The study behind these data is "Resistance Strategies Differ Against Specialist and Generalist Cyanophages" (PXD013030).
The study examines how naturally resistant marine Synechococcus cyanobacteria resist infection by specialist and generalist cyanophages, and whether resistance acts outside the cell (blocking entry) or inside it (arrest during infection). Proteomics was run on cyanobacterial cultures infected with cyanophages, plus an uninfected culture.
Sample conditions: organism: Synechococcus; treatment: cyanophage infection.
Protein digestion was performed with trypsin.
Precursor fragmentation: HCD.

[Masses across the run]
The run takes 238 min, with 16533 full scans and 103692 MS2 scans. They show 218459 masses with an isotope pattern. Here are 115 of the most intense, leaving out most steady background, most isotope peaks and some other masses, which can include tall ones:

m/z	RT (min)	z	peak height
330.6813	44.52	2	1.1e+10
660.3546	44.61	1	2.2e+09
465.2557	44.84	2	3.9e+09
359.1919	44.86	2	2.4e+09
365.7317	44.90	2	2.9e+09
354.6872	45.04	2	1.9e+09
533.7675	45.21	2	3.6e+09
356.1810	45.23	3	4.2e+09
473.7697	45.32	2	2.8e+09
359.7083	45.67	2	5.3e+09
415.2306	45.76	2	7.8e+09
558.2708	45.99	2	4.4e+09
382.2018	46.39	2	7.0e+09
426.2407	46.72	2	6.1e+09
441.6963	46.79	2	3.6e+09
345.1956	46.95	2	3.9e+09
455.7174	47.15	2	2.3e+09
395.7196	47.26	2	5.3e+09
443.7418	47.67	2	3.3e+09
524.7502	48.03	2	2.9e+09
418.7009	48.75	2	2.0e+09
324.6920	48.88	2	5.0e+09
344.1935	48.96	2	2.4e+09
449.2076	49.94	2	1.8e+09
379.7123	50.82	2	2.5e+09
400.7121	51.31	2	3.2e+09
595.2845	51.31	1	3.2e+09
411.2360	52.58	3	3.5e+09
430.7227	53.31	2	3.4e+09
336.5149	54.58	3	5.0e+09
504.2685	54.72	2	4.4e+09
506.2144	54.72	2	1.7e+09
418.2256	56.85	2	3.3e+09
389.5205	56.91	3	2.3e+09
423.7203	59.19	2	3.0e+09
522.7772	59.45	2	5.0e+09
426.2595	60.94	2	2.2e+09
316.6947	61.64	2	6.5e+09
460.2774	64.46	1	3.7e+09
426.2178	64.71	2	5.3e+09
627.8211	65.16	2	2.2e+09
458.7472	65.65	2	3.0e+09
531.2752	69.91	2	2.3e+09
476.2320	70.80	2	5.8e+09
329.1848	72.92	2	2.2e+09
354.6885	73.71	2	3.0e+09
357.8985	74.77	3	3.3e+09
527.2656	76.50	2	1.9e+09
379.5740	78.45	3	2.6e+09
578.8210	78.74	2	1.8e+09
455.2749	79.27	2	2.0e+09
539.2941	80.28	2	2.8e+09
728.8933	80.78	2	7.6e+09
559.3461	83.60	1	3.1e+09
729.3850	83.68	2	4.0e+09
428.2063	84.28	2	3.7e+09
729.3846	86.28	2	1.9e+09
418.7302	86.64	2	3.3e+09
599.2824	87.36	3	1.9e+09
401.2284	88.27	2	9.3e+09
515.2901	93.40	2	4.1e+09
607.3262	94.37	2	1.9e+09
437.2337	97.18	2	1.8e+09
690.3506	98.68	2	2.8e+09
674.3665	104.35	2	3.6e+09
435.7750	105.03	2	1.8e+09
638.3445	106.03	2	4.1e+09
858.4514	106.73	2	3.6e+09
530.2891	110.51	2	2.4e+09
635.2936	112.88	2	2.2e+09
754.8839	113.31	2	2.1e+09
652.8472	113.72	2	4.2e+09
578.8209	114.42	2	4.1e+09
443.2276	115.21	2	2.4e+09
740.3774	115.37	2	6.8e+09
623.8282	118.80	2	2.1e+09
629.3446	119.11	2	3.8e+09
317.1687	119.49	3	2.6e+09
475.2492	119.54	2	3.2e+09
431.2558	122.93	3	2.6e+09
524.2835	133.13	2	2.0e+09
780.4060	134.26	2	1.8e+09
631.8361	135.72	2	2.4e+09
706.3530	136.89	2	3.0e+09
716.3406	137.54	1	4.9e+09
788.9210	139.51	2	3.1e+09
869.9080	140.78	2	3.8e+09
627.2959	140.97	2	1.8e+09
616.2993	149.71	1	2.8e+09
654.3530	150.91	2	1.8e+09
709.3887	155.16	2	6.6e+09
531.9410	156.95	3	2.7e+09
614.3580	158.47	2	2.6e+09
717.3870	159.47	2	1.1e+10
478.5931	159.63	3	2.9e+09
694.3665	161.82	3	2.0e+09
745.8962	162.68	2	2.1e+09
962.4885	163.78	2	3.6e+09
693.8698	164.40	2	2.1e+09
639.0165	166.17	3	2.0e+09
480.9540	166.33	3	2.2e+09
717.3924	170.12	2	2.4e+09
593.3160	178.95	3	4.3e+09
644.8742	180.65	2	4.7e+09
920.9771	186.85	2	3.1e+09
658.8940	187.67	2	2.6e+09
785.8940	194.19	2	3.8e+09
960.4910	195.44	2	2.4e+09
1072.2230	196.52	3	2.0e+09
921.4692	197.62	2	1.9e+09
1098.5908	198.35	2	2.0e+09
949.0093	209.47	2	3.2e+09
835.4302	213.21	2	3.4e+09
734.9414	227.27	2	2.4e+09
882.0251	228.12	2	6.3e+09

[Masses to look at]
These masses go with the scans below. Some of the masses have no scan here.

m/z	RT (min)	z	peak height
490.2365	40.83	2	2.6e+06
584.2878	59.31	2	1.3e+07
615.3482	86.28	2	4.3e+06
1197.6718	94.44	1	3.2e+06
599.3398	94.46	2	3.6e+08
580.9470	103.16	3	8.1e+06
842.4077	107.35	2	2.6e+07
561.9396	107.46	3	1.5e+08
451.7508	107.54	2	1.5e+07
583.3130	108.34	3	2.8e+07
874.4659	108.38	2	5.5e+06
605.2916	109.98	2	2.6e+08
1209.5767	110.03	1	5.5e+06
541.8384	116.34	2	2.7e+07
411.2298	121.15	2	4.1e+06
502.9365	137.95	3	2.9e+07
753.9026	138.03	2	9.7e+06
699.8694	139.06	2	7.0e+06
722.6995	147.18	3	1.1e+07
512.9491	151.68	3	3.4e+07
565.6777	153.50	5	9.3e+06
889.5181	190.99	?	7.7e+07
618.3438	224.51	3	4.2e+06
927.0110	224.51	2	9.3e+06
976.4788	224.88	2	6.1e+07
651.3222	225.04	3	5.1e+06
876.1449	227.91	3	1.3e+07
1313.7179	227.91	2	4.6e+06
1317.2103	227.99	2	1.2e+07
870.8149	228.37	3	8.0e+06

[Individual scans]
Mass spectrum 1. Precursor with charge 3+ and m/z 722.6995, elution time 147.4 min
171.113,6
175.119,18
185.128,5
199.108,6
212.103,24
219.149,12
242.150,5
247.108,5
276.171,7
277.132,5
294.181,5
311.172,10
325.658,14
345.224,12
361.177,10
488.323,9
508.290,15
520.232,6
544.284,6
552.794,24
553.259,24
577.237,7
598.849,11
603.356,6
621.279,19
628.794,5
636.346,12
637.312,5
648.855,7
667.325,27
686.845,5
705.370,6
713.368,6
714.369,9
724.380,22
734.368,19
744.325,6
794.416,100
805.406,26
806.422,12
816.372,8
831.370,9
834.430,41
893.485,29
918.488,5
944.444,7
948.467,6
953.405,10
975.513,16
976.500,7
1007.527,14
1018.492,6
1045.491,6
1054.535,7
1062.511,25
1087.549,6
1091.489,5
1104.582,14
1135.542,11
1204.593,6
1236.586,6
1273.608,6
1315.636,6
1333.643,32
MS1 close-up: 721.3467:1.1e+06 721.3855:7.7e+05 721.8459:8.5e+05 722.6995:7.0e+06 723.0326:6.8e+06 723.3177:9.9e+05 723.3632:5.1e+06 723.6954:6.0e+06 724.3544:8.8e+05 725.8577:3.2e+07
Leading candidate: VFKLN[Deamidated]TDENPNVASQYGIR (0.95)
Labelled peaks:
internal VA 171.113
y1 175.119
internal NP 212.103
a2 219.149
internal FK 276.171
internal PNV 311.172
y3 345.224
b4 488.323
y4 508.290
y10-17^2 544.284
y10^2 552.794
b5 603.356
b11-17^2 628.794
y5 636.346
b11^2 637.312
b12^2 686.845
y6-18 705.370
y7 794.416
y15-17^2 831.370
y8 893.485
b8 948.467
y9 1007.527
b9-17 1045.491
b9 1062.511
y10-17 1087.549
y10 1104.582
b11 1273.608

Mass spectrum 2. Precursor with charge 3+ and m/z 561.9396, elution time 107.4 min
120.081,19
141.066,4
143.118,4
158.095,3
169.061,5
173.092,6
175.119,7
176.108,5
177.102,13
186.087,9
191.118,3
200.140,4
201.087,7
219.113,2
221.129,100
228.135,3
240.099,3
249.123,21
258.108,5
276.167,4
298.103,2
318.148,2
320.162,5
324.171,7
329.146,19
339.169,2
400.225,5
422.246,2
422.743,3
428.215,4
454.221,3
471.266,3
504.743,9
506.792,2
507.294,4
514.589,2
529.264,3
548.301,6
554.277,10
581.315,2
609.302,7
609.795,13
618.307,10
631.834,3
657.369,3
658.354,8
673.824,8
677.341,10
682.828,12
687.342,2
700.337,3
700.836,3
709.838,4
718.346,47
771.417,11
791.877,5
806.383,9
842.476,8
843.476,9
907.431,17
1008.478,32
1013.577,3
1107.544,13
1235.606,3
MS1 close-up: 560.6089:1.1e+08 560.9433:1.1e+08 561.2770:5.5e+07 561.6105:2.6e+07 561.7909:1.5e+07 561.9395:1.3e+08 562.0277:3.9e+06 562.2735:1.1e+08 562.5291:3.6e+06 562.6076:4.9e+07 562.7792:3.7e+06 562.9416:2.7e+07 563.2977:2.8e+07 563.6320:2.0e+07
Leading candidate: TFAEQVTTEEMNKR (0.99)
Labelled peaks:
Imm-F 120.081
y1-17 158.095
internal AE-28 173.092
y1 175.119
internal FA-28 191.118
internal QV-28 200.140
internal AE 201.087
internal FA 219.113
a2 221.129
internal QV 228.135
internal EQ-18 240.099
b2 249.123
internal EQ 258.108
b3 320.162
internal AEQ 329.146
internal AEQV 428.215
y7^2 454.221
y8^2 504.743
y4 548.301
y9^2 554.277
y10-18^2 609.302
y10-17^2 609.795
y10^2 618.307
y11-18^2 673.824
y5 677.341
y11^2 682.828
y12-17^2 709.838
y12^2 718.346
y13^2 791.877
y6 806.383
y7 907.431
y8 1008.478
y9 1107.544
y10 1235.606

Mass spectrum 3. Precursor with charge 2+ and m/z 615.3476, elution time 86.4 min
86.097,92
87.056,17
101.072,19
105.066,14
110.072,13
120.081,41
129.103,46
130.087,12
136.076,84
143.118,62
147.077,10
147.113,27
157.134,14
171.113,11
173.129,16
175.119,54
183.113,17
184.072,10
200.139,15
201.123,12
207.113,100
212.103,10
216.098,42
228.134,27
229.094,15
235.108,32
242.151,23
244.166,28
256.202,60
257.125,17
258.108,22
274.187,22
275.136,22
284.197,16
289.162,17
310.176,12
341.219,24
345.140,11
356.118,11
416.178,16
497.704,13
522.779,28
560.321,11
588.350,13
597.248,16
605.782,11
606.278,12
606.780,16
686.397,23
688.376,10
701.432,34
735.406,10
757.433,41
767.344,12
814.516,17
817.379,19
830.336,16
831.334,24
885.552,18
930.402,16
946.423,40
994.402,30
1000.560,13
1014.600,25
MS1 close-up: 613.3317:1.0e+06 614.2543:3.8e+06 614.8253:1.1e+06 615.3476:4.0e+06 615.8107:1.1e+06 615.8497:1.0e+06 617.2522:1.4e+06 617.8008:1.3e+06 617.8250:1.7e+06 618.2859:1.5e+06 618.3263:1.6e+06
Leading candidate: SQEAILEK[Carbamidomethyl]VR (0.60); alternatively SQEAILE[Carbamidomethyl]KVR (0.15)
Labelled peaks (first sequence):
Imm-L/I 86.097
Imm-Q 101.072
y1 175.119
b2 216.098
y2 274.187
b3 345.140
b4 416.178
y4 588.350
y5 701.432
y6 814.516
y7 885.552
y8 1014.600

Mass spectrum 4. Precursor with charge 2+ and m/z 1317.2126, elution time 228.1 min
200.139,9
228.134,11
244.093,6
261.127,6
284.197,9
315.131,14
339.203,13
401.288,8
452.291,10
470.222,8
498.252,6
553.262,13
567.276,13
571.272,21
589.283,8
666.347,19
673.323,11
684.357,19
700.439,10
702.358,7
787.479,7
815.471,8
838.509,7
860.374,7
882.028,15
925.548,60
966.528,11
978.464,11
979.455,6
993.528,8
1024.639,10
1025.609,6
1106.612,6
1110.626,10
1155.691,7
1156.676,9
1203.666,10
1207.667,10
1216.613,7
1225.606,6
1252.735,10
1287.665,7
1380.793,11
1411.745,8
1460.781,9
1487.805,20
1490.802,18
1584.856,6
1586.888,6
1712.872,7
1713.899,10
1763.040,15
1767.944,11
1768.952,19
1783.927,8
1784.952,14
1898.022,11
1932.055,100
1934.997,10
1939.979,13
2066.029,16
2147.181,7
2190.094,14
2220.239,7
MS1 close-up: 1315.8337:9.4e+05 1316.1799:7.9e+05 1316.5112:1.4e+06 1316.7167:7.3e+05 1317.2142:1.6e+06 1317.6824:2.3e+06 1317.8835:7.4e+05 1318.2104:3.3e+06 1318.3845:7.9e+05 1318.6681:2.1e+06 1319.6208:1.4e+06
Leading candidate: TAESVTIPFTVGGGISTVEGITDLLR (0.90)
Labelled peaks:
internal GGI 228.134
y3 401.288
b5-18 470.222
b6-18 571.272
b6 589.283
b7-18 684.357
b7 702.358
y7 787.479
y19^2 966.528
y11 1203.666
y15 1487.805
y16 1586.888
y19 1932.055

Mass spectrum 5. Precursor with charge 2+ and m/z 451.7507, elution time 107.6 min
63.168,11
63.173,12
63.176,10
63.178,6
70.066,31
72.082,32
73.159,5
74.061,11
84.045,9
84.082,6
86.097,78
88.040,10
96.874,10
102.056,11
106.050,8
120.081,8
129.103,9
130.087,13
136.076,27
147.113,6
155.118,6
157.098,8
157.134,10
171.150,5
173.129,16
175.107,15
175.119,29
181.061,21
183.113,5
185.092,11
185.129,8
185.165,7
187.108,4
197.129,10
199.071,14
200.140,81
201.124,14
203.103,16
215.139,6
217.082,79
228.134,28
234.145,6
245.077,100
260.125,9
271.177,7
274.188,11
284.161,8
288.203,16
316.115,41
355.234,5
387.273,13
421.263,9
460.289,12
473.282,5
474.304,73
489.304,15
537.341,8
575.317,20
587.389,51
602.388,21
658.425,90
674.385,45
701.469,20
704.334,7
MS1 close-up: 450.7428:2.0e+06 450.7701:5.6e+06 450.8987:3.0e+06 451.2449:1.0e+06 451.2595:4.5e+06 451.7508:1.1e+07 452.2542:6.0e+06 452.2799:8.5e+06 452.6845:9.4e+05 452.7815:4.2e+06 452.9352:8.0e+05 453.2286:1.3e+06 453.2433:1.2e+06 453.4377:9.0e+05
Leading candidate: DEALSVIR (0.99)
Labelled peaks:
Imm-V 72.082
Imm-E-18 84.045
Imm-L/I 86.097
a1 88.040
Imm-E 102.056
internal AL-28 157.134
internal LS-28 173.129
y1 175.119
internal LS-18 183.113
internal AL 185.129
internal SV 187.108
internal LS 201.124
a2 217.082
b2 245.077
y2-17 271.177
y2 288.203
b3 316.115
y3 387.273
y4 474.304
y5 587.389
y6 658.425

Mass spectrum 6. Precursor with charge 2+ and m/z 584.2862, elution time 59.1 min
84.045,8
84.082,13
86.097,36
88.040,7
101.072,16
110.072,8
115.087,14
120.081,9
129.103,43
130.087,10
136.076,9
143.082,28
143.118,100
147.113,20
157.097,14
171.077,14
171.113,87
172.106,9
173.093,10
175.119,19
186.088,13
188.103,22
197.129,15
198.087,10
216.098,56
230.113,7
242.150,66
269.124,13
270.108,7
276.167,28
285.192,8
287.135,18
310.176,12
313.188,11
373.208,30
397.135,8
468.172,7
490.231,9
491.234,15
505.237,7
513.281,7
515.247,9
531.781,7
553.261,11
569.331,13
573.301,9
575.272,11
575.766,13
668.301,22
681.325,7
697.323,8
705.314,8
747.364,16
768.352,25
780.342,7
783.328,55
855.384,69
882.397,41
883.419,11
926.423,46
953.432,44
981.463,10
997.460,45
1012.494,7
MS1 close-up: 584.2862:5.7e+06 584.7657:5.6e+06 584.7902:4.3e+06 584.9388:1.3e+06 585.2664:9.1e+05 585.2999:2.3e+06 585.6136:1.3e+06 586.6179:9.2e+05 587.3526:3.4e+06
Leading candidate: GLAASSQNEYK (0.99)
Labelled peaks:
Imm-E-18 84.045
Imm-K-17 84.082
Imm-L/I 86.097
Imm-Q 101.072
internal AA-28 115.087
y1-18 129.103
y1-17 130.087
Imm-Y 136.076
internal AA 143.082
a2 143.118
y1 147.113
b2 171.113
internal AAS 230.113
b3 242.150
a4 285.192
y2 310.176
b4 313.188
y9-18^2 490.231
y4 553.261
y5 681.325
y6 768.352
y7 855.384
y8 926.423
y9 997.460
Likely also present: NTAVDYNDTR (2+), giving y1 175.119, b2 216.098, y2 276.167, b3 287.135, y4 505.237, y5 668.301, y6 783.328, y7 882.397, y8 953.432

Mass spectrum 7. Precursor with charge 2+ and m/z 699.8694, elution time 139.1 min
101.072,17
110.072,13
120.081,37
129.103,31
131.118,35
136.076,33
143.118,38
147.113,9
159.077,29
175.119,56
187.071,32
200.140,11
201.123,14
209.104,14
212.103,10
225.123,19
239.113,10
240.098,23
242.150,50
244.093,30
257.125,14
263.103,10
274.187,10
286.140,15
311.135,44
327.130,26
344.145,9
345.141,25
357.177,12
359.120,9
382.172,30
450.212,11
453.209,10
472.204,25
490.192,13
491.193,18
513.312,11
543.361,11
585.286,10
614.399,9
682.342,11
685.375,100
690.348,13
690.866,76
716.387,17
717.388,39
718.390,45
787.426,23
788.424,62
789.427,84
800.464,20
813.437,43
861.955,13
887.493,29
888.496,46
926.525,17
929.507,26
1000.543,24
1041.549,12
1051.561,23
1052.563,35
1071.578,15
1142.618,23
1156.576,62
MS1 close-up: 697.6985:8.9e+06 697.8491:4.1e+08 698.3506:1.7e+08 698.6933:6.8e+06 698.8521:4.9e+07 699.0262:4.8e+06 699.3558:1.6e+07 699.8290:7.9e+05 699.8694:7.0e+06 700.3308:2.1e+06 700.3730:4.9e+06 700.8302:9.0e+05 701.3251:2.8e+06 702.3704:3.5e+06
Leading candidate: QQAAAEDAAALLAR (0.99)
Labelled peaks:
a1 101.072
y1 175.119
b2-18 239.113
b2-17 240.098
b2 257.125
b3-17 311.135
b4-17 382.172
b5-17 453.209
y5 543.361
y6 614.399
parent-18^2 690.866
y8 800.464
y9 929.507
y10 1000.543
y11 1071.578
y12 1142.618

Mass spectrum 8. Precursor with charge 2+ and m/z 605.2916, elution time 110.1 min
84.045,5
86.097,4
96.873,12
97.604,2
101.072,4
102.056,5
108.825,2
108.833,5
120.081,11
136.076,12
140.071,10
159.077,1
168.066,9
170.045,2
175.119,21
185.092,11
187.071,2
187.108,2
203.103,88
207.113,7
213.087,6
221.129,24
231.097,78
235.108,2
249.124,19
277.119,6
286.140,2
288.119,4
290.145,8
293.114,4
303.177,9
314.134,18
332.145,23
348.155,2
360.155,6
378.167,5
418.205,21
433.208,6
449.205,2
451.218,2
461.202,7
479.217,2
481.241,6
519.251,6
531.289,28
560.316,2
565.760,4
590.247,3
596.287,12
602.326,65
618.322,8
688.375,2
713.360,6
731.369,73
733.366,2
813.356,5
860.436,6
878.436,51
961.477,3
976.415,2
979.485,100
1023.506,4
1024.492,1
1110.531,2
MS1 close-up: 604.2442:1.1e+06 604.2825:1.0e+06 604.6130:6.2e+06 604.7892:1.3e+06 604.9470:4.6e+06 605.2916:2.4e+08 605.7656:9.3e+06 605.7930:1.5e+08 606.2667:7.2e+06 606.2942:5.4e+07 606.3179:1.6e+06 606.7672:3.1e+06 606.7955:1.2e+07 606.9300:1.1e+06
Leading candidate: TETFEALQDR (0.99)
Labelled peaks:
Imm-E-18 84.045
Imm-L/I 86.097
Imm-Q 101.072
Imm-E 102.056
Imm-F 120.081
y1 175.119
a2 203.103
b2-18 213.087
internal TF-28 221.129
b2 231.097
internal TF 249.124
internal FE 277.119
y2 290.145
b3-18 314.134
b3 332.145
internal FEA 348.155
internal ETF-18 360.155
internal ETF 378.167
y3 418.205
internal TFEA 449.205
a4 451.218
b4-18 461.202
b4 479.217
y8-18^2 481.241
y4 531.289
b5-18 590.247
parent-18^2 596.287
y5 602.326
y6-18 713.360
y6 731.369
y7 878.436
y8-18 961.477
y8 979.485

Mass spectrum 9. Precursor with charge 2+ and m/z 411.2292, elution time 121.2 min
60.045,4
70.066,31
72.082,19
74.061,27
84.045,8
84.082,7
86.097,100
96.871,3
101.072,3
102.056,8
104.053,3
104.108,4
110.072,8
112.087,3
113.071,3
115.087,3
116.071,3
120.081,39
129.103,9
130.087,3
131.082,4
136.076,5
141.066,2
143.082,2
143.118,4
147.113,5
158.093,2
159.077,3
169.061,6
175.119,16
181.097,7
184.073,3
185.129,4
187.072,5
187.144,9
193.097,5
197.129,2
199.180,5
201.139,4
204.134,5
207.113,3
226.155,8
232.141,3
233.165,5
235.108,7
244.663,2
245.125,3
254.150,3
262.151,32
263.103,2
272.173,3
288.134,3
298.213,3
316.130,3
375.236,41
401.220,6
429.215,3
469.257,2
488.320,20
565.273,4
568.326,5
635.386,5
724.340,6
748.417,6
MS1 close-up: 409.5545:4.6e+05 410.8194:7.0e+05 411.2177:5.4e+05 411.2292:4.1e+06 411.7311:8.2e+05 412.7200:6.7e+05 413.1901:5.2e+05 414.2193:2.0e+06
Leading candidate: EGFLLSR (0.99)
Labelled peaks:
Imm-S 60.045
Imm-E-18 84.045
Imm-L/I 86.097
a1 102.056
Imm-R-17 112.087
Imm-F 120.081
y1-17 158.093
a2 159.077
b2-18 169.061
y1 175.119
b2 187.072
y4^2 244.663
y2-17 245.125
y2 262.151
b3-18 316.130
y3 375.236
b4-18 429.215
y4 488.320
y5 635.386

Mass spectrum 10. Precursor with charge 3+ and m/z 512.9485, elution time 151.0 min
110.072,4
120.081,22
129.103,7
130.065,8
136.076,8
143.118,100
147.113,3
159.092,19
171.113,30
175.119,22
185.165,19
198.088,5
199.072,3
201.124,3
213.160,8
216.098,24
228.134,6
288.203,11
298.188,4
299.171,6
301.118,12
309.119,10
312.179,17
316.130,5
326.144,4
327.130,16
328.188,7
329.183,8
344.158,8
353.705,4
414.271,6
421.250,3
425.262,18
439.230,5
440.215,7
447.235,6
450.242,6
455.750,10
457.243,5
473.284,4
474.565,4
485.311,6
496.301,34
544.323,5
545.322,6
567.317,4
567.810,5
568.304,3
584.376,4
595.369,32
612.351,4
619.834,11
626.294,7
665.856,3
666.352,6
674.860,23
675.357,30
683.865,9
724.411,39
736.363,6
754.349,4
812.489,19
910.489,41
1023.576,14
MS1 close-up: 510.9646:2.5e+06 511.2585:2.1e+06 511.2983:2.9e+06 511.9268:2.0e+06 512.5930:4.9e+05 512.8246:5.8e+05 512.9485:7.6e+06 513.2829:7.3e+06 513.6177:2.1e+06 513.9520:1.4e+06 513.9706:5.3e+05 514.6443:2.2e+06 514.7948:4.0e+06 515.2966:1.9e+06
Leading candidate: AVQSQLWEVAIHR (0.99)
Labelled peaks:
Imm-H 110.072
a2 143.118
Imm-W 159.092
b2 171.113
y1 175.119
internal QS-18 198.088
internal QS 216.098
internal VQ 228.134
y5^2 298.188
b3 299.171
y2 312.179
internal WE 316.130
internal QSQ-18 326.144
internal SQL 329.183
internal QSQ 344.158
y6-18^2 353.705
y3 425.262
y7-17^2 447.235
y7^2 455.750
internal QSQL 457.243
y4 496.301
y9-18^2 567.317
y9-17^2 567.810
y5 595.369
y10^2 619.834
y11-18^2 674.860
y11-17^2 675.357
y11^2 683.865
y6 724.411
y7 910.489
y8 1023.576

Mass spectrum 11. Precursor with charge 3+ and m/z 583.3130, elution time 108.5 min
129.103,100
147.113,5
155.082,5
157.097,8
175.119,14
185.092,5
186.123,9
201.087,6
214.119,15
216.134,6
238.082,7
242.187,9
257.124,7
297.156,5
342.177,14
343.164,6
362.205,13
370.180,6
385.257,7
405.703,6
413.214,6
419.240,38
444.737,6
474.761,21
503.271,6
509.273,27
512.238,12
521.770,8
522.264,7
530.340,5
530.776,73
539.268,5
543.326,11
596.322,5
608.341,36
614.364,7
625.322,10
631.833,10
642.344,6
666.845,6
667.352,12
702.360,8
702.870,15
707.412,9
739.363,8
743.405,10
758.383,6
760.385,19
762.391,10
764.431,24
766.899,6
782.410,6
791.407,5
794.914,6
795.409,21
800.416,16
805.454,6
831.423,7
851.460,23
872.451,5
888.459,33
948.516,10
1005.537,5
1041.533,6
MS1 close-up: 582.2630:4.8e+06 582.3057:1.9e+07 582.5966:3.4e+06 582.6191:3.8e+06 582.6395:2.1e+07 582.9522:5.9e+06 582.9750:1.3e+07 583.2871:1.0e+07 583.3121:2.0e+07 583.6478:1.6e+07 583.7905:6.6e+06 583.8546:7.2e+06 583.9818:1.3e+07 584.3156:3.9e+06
Leading candidate: LKAEAETGPSGVVFGGTK (0.99)
Labelled peaks:
y1-18 129.103
y1 147.113
b2 242.187
internal TGPS 343.164
y4 362.205
y10^2 474.761
y11^2 503.271
y5 509.273
y6 608.341
b6-17 625.322
b6 642.344
y7 707.412
y8 764.431
b8-18 782.410
b8 800.416
y9 851.460
y10 948.516
y11 1005.537

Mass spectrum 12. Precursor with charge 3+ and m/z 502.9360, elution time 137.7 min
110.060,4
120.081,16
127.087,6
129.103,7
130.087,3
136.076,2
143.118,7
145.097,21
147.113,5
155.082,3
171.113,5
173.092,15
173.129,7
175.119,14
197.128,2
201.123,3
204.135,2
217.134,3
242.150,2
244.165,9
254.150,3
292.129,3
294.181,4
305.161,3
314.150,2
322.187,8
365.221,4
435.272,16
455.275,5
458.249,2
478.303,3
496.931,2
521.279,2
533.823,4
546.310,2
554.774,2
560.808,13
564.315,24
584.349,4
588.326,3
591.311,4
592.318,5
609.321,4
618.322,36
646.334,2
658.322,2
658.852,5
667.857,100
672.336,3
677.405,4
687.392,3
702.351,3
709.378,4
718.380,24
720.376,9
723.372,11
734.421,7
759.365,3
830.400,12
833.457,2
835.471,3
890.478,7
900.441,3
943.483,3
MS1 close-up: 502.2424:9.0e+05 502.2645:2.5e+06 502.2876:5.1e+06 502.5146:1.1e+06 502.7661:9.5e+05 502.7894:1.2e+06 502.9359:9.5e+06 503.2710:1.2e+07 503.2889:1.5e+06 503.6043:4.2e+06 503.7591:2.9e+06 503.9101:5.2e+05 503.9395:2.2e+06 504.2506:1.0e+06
Leading candidate: ATVDRETGLELFR (0.99)
Labelled peaks:
Imm-F 120.081
internal GL-28 143.118
a2 145.097
b2-18 155.082
internal GL 171.113
b2 173.092
internal TV-28 173.129
y1 175.119
internal TV 201.123
a3 244.165
b3-18 254.150
y2-17 305.161
y2 322.187
y3 435.272
parent-18^3 496.931
y9^2 560.808
y4 564.315
y10-18^2 609.321
y10^2 618.322
y11-18^2 658.852
y11^2 667.857
b6 672.336
y5 677.405
y12-18^2 709.378
y12^2 718.380
y6 734.421
b8 830.400
y7 835.471
b9 943.483

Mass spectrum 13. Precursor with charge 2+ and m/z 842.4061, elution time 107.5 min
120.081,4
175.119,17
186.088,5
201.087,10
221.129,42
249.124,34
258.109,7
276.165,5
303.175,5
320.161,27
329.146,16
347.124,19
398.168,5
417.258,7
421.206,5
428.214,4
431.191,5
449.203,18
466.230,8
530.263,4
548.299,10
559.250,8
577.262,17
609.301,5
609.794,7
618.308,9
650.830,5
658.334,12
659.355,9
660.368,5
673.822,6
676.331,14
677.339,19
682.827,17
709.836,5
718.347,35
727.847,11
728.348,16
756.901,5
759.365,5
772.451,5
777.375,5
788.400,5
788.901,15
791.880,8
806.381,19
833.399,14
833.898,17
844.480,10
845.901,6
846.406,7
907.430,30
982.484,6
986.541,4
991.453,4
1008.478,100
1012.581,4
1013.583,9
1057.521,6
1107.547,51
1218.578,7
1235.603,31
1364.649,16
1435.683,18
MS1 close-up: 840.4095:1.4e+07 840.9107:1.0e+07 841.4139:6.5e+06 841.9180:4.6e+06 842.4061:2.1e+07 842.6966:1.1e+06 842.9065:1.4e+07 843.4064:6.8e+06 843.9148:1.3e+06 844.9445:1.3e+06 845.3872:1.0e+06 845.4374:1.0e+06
Same neutral mass as scan 2, at another charge and at about the same time. The peaks in common include that scan's y7, y8, y9, y10, y10^2, y11^2, y12^2 and y13^2.
Leading candidate: TFAEQVTTEEMNKR (0.99)
Labelled peaks:
Imm-F 120.081
y1 175.119
internal AE 201.087
a2 221.129
b2 249.124
internal EQ 258.109
b3 320.161
internal AEQ 329.146
y3 417.258
a4 421.206
internal AEQV 428.214
b4-18 431.191
b4 449.203
y4 548.299
b5-18 559.250
b5 577.262
y10-18^2 609.301
y10-17^2 609.794
y10^2 618.308
y11-18^2 673.822
b6 676.331
y5 677.339
y11^2 682.827
y12-17^2 709.836
y12^2 718.347
b7-18 759.365
b7 777.375
y13^2 791.880
y6 806.381
parent-18^2 833.399
parent-17^2 833.898
y7 907.430
y8-17 991.453
y8 1008.478
y9 1107.547
y10-17 1218.578
y10 1235.603
y11 1364.649
y12 1435.683

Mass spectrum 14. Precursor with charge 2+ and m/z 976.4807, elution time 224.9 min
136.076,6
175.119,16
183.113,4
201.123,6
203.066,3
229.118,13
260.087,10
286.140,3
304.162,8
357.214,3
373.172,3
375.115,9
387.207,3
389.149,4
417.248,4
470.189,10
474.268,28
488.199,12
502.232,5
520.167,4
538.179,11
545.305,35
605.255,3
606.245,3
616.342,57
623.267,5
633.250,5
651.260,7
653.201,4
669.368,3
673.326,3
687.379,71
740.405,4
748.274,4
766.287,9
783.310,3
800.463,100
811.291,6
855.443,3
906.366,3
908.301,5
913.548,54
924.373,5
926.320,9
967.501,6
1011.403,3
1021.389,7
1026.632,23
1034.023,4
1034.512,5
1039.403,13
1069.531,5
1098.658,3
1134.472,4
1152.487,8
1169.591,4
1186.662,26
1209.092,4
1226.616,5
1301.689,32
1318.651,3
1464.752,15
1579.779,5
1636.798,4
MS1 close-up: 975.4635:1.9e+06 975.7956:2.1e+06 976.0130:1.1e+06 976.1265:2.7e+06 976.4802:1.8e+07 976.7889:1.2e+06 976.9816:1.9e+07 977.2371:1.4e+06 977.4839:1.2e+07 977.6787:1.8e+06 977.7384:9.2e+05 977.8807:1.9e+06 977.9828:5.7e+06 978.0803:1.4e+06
Leading candidate: LDSGDYDC[Carbamidomethyl]LILAAAGLER (0.99)
Labelled peaks:
Imm-Y 136.076
y1 175.119
a2 201.123
internal DS 203.066
b2 229.118
internal DSG 260.087
y2 304.162
b4 373.172
internal DSGD 375.115
internal C[Carbamidomethyl]LI 387.207
internal DC[Carbamidomethyl]L 389.149
y3 417.248
b5-18 470.189
y4 474.268
b5 488.199
internal DC[Carbamidomethyl]LI 502.232
y5 545.305
y6 616.342
a6 623.267
b6-18 633.250
b6 651.260
y7-18 669.368
y7 687.379
b7-18 748.274
b7 766.287
y8 800.463
y9 913.548
b8 926.320
a9 1011.403
b9-18 1021.389
y10 1026.632
b9 1039.403
b10-18 1134.472
b10 1152.487
y11 1186.662
y12 1301.689
y13 1464.752
y14 1579.779
y15 1636.798

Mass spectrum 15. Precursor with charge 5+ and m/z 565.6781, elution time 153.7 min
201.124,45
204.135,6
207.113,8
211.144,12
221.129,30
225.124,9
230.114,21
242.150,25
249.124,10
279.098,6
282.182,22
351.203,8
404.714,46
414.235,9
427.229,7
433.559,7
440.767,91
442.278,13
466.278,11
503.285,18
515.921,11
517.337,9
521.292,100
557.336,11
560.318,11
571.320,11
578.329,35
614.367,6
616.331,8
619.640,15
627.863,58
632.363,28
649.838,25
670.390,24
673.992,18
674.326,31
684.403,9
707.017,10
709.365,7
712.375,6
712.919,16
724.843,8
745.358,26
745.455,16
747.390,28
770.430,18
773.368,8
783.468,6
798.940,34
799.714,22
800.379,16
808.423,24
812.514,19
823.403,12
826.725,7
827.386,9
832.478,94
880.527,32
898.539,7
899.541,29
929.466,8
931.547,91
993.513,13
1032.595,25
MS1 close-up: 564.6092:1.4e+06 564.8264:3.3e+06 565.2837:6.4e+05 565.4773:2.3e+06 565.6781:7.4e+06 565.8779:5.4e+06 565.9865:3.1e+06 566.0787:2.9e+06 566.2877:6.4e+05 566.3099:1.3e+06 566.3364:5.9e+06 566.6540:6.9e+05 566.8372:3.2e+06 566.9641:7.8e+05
Leading candidate: LQNAYDVYSAERDPAHGLFTSHFGK picked at isotope +1 (0.90)
Labelled peaks:
y2 204.135
b2-17 225.124
b2 242.150
y3 351.203
b4 427.229
y12^3 433.559
y17^3 619.640
y12^2 649.838
y18^3 673.992
y18^3 isotope 674.326
y19^3 707.017
y20^3 745.358
y21^3 799.714
y7 823.403
y9 993.513

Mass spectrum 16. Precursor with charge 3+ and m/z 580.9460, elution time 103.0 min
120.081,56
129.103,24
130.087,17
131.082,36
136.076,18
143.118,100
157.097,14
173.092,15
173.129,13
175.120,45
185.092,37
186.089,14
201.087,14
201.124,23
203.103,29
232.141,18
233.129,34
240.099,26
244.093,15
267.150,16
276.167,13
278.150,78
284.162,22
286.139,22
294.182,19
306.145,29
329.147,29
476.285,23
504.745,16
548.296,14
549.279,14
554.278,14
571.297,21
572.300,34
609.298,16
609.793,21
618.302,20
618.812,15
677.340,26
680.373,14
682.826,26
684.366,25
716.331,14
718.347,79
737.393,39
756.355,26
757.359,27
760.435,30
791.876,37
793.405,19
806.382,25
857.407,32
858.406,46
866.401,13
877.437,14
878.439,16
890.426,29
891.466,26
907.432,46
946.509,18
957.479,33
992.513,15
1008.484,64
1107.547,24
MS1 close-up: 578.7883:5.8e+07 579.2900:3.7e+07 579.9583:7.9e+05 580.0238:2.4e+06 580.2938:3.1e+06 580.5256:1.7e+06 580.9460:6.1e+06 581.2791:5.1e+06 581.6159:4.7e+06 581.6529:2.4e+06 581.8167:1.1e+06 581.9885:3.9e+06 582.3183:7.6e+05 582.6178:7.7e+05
Against scan 13, the neutral mass is about 57.02 Da heavier. Shared peaks include scan 13's y6, y7, y8, y9, y10^2, y11^2, y12^2 and y13^2. Moved by the same mass: scan 13's b2 to 306.145.
Leading candidate: [Carbamidomethyl]-TFAEQVTTEEMNKR (0.55)
Labelled peaks:
Imm-F 120.081
a1 131.082
y1 175.120
a2 278.150
b2 306.145
internal AEQ 329.147
y8^2 504.745
y4 548.296
y9^2 554.278
y10-18^2 609.298
y10-17^2 609.793
y10^2 618.302
y5 677.340
y11^2 682.826
b6-17 716.331
y12^2 718.347
y13^2 791.876
y6 806.382
y7 907.432
y8 1008.484
y9 1107.547

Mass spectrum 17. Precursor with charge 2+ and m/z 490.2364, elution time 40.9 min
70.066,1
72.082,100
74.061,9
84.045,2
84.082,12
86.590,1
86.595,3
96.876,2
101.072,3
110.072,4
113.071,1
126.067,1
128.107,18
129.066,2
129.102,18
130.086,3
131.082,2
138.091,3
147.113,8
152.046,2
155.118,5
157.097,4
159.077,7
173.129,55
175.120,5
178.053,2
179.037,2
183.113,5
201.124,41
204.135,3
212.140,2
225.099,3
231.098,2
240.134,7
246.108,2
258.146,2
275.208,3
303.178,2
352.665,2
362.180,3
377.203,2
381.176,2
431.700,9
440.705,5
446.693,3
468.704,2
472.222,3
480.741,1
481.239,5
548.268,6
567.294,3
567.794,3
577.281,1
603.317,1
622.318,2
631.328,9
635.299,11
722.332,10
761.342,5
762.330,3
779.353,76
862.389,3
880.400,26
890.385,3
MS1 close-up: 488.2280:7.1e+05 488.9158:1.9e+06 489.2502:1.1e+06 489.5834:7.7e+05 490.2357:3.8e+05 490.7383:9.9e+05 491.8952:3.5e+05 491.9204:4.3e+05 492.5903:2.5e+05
Leading candidate: VTGSSGNTEK (0.90)
Labelled peaks:
Imm-V 72.082
Imm-T 74.061
Imm-E-18 84.045
Imm-K-17 84.082
y1-18 129.102
y1-17 130.086
internal TG-28 131.082
y1 147.113
internal TG 159.077
a2 173.129
b2-18 183.113
b2 201.124
internal TE 231.098
b3-18 240.134
internal TGS 246.108
b3 258.146
y7-18^2 352.665
y3 377.203
y8-18^2 381.176
y9-18^2 431.700
y9^2 440.705
y5 548.268
y6 635.299
y7 722.332
y8-18 761.342
y8-17 762.330
y8 779.353
y9-18 862.389
y9 880.400

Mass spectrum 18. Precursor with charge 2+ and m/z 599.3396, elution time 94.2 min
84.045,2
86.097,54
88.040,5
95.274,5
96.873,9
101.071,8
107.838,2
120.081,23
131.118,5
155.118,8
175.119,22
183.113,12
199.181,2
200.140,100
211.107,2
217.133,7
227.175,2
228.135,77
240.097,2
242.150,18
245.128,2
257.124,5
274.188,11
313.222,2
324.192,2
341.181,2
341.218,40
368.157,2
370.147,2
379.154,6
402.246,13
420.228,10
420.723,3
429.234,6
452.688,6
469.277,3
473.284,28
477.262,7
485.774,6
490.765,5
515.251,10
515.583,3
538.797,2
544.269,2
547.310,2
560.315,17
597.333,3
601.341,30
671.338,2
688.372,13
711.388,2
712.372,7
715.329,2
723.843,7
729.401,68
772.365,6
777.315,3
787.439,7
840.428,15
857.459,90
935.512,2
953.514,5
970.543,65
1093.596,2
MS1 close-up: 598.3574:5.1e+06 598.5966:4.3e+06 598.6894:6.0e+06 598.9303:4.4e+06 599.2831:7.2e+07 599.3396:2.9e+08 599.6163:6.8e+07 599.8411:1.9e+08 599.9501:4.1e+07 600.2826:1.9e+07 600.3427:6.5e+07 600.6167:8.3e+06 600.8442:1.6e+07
Leading candidate: NLLQQQAQVR (0.99)
Labelled peaks:
Imm-Q-17 84.045
Imm-L/I 86.097
Imm-Q 101.071
y1 175.119
internal LL-28 199.181
a2 200.140
b2-17 211.107
internal LL 227.175
b2 228.135
internal LQ 242.150
internal QQ 257.124
y2 274.188
a3 313.222
b3-17 324.192
b3 341.218
y3 402.246
y7-17^2 420.723
y7^2 429.234
b4 469.277
y4 473.284
y8-17^2 477.262
y8^2 485.774
b5 597.333
y5 601.341
y6-17 712.372
y6 729.401
y7-17 840.428
y7 857.459
y8-17 953.514
y8 970.543

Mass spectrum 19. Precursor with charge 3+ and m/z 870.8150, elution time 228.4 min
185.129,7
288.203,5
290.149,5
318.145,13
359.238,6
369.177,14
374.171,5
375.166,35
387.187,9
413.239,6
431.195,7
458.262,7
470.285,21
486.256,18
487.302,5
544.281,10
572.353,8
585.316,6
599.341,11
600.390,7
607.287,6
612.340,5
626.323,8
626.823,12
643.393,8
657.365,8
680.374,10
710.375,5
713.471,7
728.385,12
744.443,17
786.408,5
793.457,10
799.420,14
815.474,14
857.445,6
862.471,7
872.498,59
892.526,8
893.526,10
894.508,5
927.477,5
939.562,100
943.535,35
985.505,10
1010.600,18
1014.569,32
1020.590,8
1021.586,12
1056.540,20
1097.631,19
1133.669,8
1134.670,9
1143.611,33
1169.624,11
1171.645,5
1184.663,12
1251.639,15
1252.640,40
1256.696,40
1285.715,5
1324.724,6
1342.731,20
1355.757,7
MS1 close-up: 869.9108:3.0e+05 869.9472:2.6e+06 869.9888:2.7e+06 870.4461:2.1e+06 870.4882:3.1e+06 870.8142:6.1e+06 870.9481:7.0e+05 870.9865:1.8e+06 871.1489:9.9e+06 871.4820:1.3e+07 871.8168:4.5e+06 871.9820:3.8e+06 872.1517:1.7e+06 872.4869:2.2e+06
Leading candidate: LAMDLLEAGAALVGTSSAPELLQALR (0.99)
Labelled peaks:
b2 185.129
y2 288.203
y3 359.238
b4 431.195
y8^2 470.285
y4 487.302
b5 544.281
b6 657.365
y6 713.471
b7 786.408
b8 857.445
y8 939.562
b10 985.505
y9 1010.600
b11 1056.540
y10 1097.631
b12 1169.624
y11 1184.663
y12 1285.715
y13-18 1324.724
y13 1342.731

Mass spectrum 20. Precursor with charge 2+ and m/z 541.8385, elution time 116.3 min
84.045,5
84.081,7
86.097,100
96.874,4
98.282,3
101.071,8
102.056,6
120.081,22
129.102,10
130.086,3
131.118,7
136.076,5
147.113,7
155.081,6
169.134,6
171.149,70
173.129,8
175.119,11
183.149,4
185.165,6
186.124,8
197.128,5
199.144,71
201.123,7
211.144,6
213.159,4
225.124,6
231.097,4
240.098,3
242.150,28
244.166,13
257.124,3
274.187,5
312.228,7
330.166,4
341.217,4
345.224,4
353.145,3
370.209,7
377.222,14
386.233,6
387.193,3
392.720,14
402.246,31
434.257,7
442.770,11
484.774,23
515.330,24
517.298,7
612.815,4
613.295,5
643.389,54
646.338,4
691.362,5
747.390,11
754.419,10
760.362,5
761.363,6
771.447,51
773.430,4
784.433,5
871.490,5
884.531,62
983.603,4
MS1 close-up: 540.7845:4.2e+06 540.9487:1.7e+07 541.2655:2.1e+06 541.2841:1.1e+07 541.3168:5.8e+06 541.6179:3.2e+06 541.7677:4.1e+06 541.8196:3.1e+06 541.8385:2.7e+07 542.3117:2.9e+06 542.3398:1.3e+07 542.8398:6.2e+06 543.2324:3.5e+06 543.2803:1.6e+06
Leading candidate: VVIQQLGAVR (0.99)
Labelled peaks:
Imm-Q-17 84.045
Imm-L/I 86.097
Imm-Q 101.071
a2 171.149
y1 175.119
internal VI-28 185.165
b2 199.144
internal VI 213.159
internal IQ 242.150
internal QQ 257.124
y2 274.187
b3 312.228
internal VIQ 341.217
y3 345.224
internal IQQ 370.209
y4 402.246
y8-17^2 434.257
y8^2 442.770
y5 515.330
y6 643.389
y7-17 754.419
y7 771.447
y8 884.531
y9 983.603

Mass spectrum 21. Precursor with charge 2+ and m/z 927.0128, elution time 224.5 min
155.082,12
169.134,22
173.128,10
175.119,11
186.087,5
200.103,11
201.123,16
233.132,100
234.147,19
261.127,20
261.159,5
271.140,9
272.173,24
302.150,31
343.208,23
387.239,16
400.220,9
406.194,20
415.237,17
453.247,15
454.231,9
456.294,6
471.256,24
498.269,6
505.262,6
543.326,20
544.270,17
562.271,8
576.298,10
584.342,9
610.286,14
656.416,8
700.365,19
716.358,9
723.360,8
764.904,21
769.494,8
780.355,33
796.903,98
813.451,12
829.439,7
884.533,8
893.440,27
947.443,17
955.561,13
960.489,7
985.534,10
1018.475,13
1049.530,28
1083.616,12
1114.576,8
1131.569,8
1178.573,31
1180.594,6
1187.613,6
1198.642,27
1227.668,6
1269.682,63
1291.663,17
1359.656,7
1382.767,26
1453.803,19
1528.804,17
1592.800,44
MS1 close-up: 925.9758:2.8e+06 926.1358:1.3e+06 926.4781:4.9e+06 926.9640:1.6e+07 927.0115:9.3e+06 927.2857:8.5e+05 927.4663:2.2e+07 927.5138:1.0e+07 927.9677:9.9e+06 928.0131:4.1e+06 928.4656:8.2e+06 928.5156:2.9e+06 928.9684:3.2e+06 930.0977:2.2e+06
Leading candidate: SLAQAIADQADLLSLAPR (0.99)
Labelled peaks:
a2 173.128
y1 175.119
b2 201.123
internal AQA 271.140
y2 272.173
y3 343.208
b4 400.220
b5-18 453.247
b5-17 454.231
y4 456.294
b5 471.256
y5 543.326
b6 584.342
y6 656.416
y7 769.494
y9 955.561
y10 1083.616
b12-17 1180.594
y11 1198.642
y12 1269.682
y13 1382.767
y14 1453.803
Likely also present: M[Oxidation]IPGFIEGVIGM[Oxidation]AVGDSK (2+), giving y2 234.147, b2 261.127, y4 406.194, y5 505.262, b5 562.271, y6 576.298, y8 780.355, y9 893.440, b9 960.489, y11 1049.530, y12 1178.573, y13 1291.663, y16 1592.800

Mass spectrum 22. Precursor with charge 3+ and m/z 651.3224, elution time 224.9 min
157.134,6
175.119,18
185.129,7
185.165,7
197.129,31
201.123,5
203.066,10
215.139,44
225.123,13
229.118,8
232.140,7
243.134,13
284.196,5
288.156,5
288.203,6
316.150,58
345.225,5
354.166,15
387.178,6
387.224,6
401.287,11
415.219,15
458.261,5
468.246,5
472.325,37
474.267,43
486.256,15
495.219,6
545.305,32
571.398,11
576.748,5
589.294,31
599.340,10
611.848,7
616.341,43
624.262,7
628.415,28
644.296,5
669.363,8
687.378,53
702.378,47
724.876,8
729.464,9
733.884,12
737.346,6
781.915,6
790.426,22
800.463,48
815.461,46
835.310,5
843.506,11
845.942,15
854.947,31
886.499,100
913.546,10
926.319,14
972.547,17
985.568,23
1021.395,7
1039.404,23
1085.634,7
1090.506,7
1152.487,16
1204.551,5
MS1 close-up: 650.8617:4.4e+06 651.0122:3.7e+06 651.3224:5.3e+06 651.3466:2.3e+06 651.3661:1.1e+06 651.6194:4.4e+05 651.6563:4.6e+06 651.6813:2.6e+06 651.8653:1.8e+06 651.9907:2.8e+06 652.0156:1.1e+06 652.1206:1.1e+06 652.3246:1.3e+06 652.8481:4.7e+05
The same neutral mass as scan 14, in a different charge state and at about the same time. The peaks in common include that scan's b10, y1, y4, y5, y6, y7, y8 and y9.
Leading candidate: LDSGDYDC[Carbamidomethyl]LILAAAGLER (0.99)
Labelled peaks:
y1 175.119
a2 201.123
b2 229.118
a3 288.156
b3 316.150
y4 474.267
y5 545.305
y6 616.341
y7-18 669.363
y7 687.378
y8 800.463
y9 913.546
b8 926.319
b9-18 1021.395
b9 1039.404
b10 1152.487
Likely also present: EIELEDHIENTGVALIR (3+), giving b2 243.134, y2 288.203, y3 401.287, y4 472.325, y6 628.415, y7 729.464, y8 843.506, y9 972.547, y10 1085.634

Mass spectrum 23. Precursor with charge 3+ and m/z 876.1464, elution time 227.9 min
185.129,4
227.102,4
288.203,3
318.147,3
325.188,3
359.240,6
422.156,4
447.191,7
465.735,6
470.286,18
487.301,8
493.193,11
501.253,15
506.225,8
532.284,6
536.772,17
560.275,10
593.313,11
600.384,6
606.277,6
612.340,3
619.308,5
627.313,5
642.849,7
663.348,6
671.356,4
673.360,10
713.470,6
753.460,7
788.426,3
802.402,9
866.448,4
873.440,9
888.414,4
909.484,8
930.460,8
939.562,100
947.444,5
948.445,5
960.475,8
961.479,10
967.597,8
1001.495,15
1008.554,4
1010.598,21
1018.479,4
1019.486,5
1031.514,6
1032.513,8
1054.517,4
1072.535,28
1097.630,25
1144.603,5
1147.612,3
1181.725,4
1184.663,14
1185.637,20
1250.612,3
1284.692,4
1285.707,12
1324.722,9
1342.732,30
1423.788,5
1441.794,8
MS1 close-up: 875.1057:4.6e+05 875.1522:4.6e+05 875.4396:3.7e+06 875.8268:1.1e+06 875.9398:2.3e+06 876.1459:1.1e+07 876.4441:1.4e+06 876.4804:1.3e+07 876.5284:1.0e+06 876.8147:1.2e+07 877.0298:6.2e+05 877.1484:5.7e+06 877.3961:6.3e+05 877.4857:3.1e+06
Relative to scan 19, this peptide measures about 15.99 Da heavier. Shared peaks include scan 19's y6, y8, y8^2, y9, y10, y11, y12 and y13. Moved by the same mass: that scan's b4 to 447.191, b5 to 560.275, b6 to 673.360, b7 to 802.402, b8 to 873.440.
Leading candidate: LAM[Oxidation]DLLEAGAALVGTSSAPELLQALR (0.99)
Labelled peaks:
b2 185.129
internal PE 227.102
y2 288.203
y3 359.240
b4 447.191
y8^2 470.286
y4 487.301
a5 532.284
b5 560.275
y5 600.384
b6 673.360
y6 713.470
b7 802.402
b8 873.440
b9 930.460
y8 939.562
b10 1001.495
y9 1010.598
b11-18 1054.517
b11 1072.535
y10 1097.630
y11 1184.663
b13 1284.692
y12 1285.707
y13-18 1324.722
y13 1342.732
y14-18 1423.788
y14 1441.794

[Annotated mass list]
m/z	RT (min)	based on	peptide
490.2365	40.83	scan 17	VTGSSGNTEK
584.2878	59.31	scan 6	GLAASSQNEYK
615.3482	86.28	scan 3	SQEAILEK[Carbamidomethyl]VR (uncertain)
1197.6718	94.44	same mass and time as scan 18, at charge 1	NLLQQQAQVR
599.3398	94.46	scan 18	NLLQQQAQVR
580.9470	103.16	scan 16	[Carbamidomethyl]-TFAEQVTTEEMNKR (uncertain)
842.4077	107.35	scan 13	TFAEQVTTEEMNKR
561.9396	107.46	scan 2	TFAEQVTTEEMNKR
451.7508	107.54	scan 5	DEALSVIR
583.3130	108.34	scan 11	LKAEAETGPSGVVFGGTK
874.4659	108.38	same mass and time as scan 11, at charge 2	LKAEAETGPSGVVFGGTK
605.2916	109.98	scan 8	TETFEALQDR
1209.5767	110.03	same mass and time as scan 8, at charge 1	TETFEALQDR
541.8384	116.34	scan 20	VVIQQLGAVR
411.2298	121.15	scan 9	EGFLLSR
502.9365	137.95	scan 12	ATVDRETGLELFR
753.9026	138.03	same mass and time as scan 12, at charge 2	ATVDRETGLELFR
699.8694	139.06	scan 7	QQAAAEDAAALLAR
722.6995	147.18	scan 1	VFKLN[Deamidated]TDENPNVASQYGIR
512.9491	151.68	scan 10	AVQSQLWEVAIHR
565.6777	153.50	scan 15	LQNAYDVYSAERDPAHGLFTSHFGK picked at isotope +1
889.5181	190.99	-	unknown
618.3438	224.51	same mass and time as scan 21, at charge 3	SLAQAIADQADLLSLAPR
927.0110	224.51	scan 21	SLAQAIADQADLLSLAPR
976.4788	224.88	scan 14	LDSGDYDC[Carbamidomethyl]LILAAAGLER
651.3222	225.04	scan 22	LDSGDYDC[Carbamidomethyl]LILAAAGLER
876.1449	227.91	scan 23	LAM[Oxidation]DLLEAGAALVGTSSAPELLQALR
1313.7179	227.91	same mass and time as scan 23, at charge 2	LAM[Oxidation]DLLEAGAALVGTSSAPELLQALR
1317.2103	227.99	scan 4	TAESVTIPFTVGGGISTVEGITDLLR
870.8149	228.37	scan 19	LAMDLLEAGAALVGTSSAPELLQALR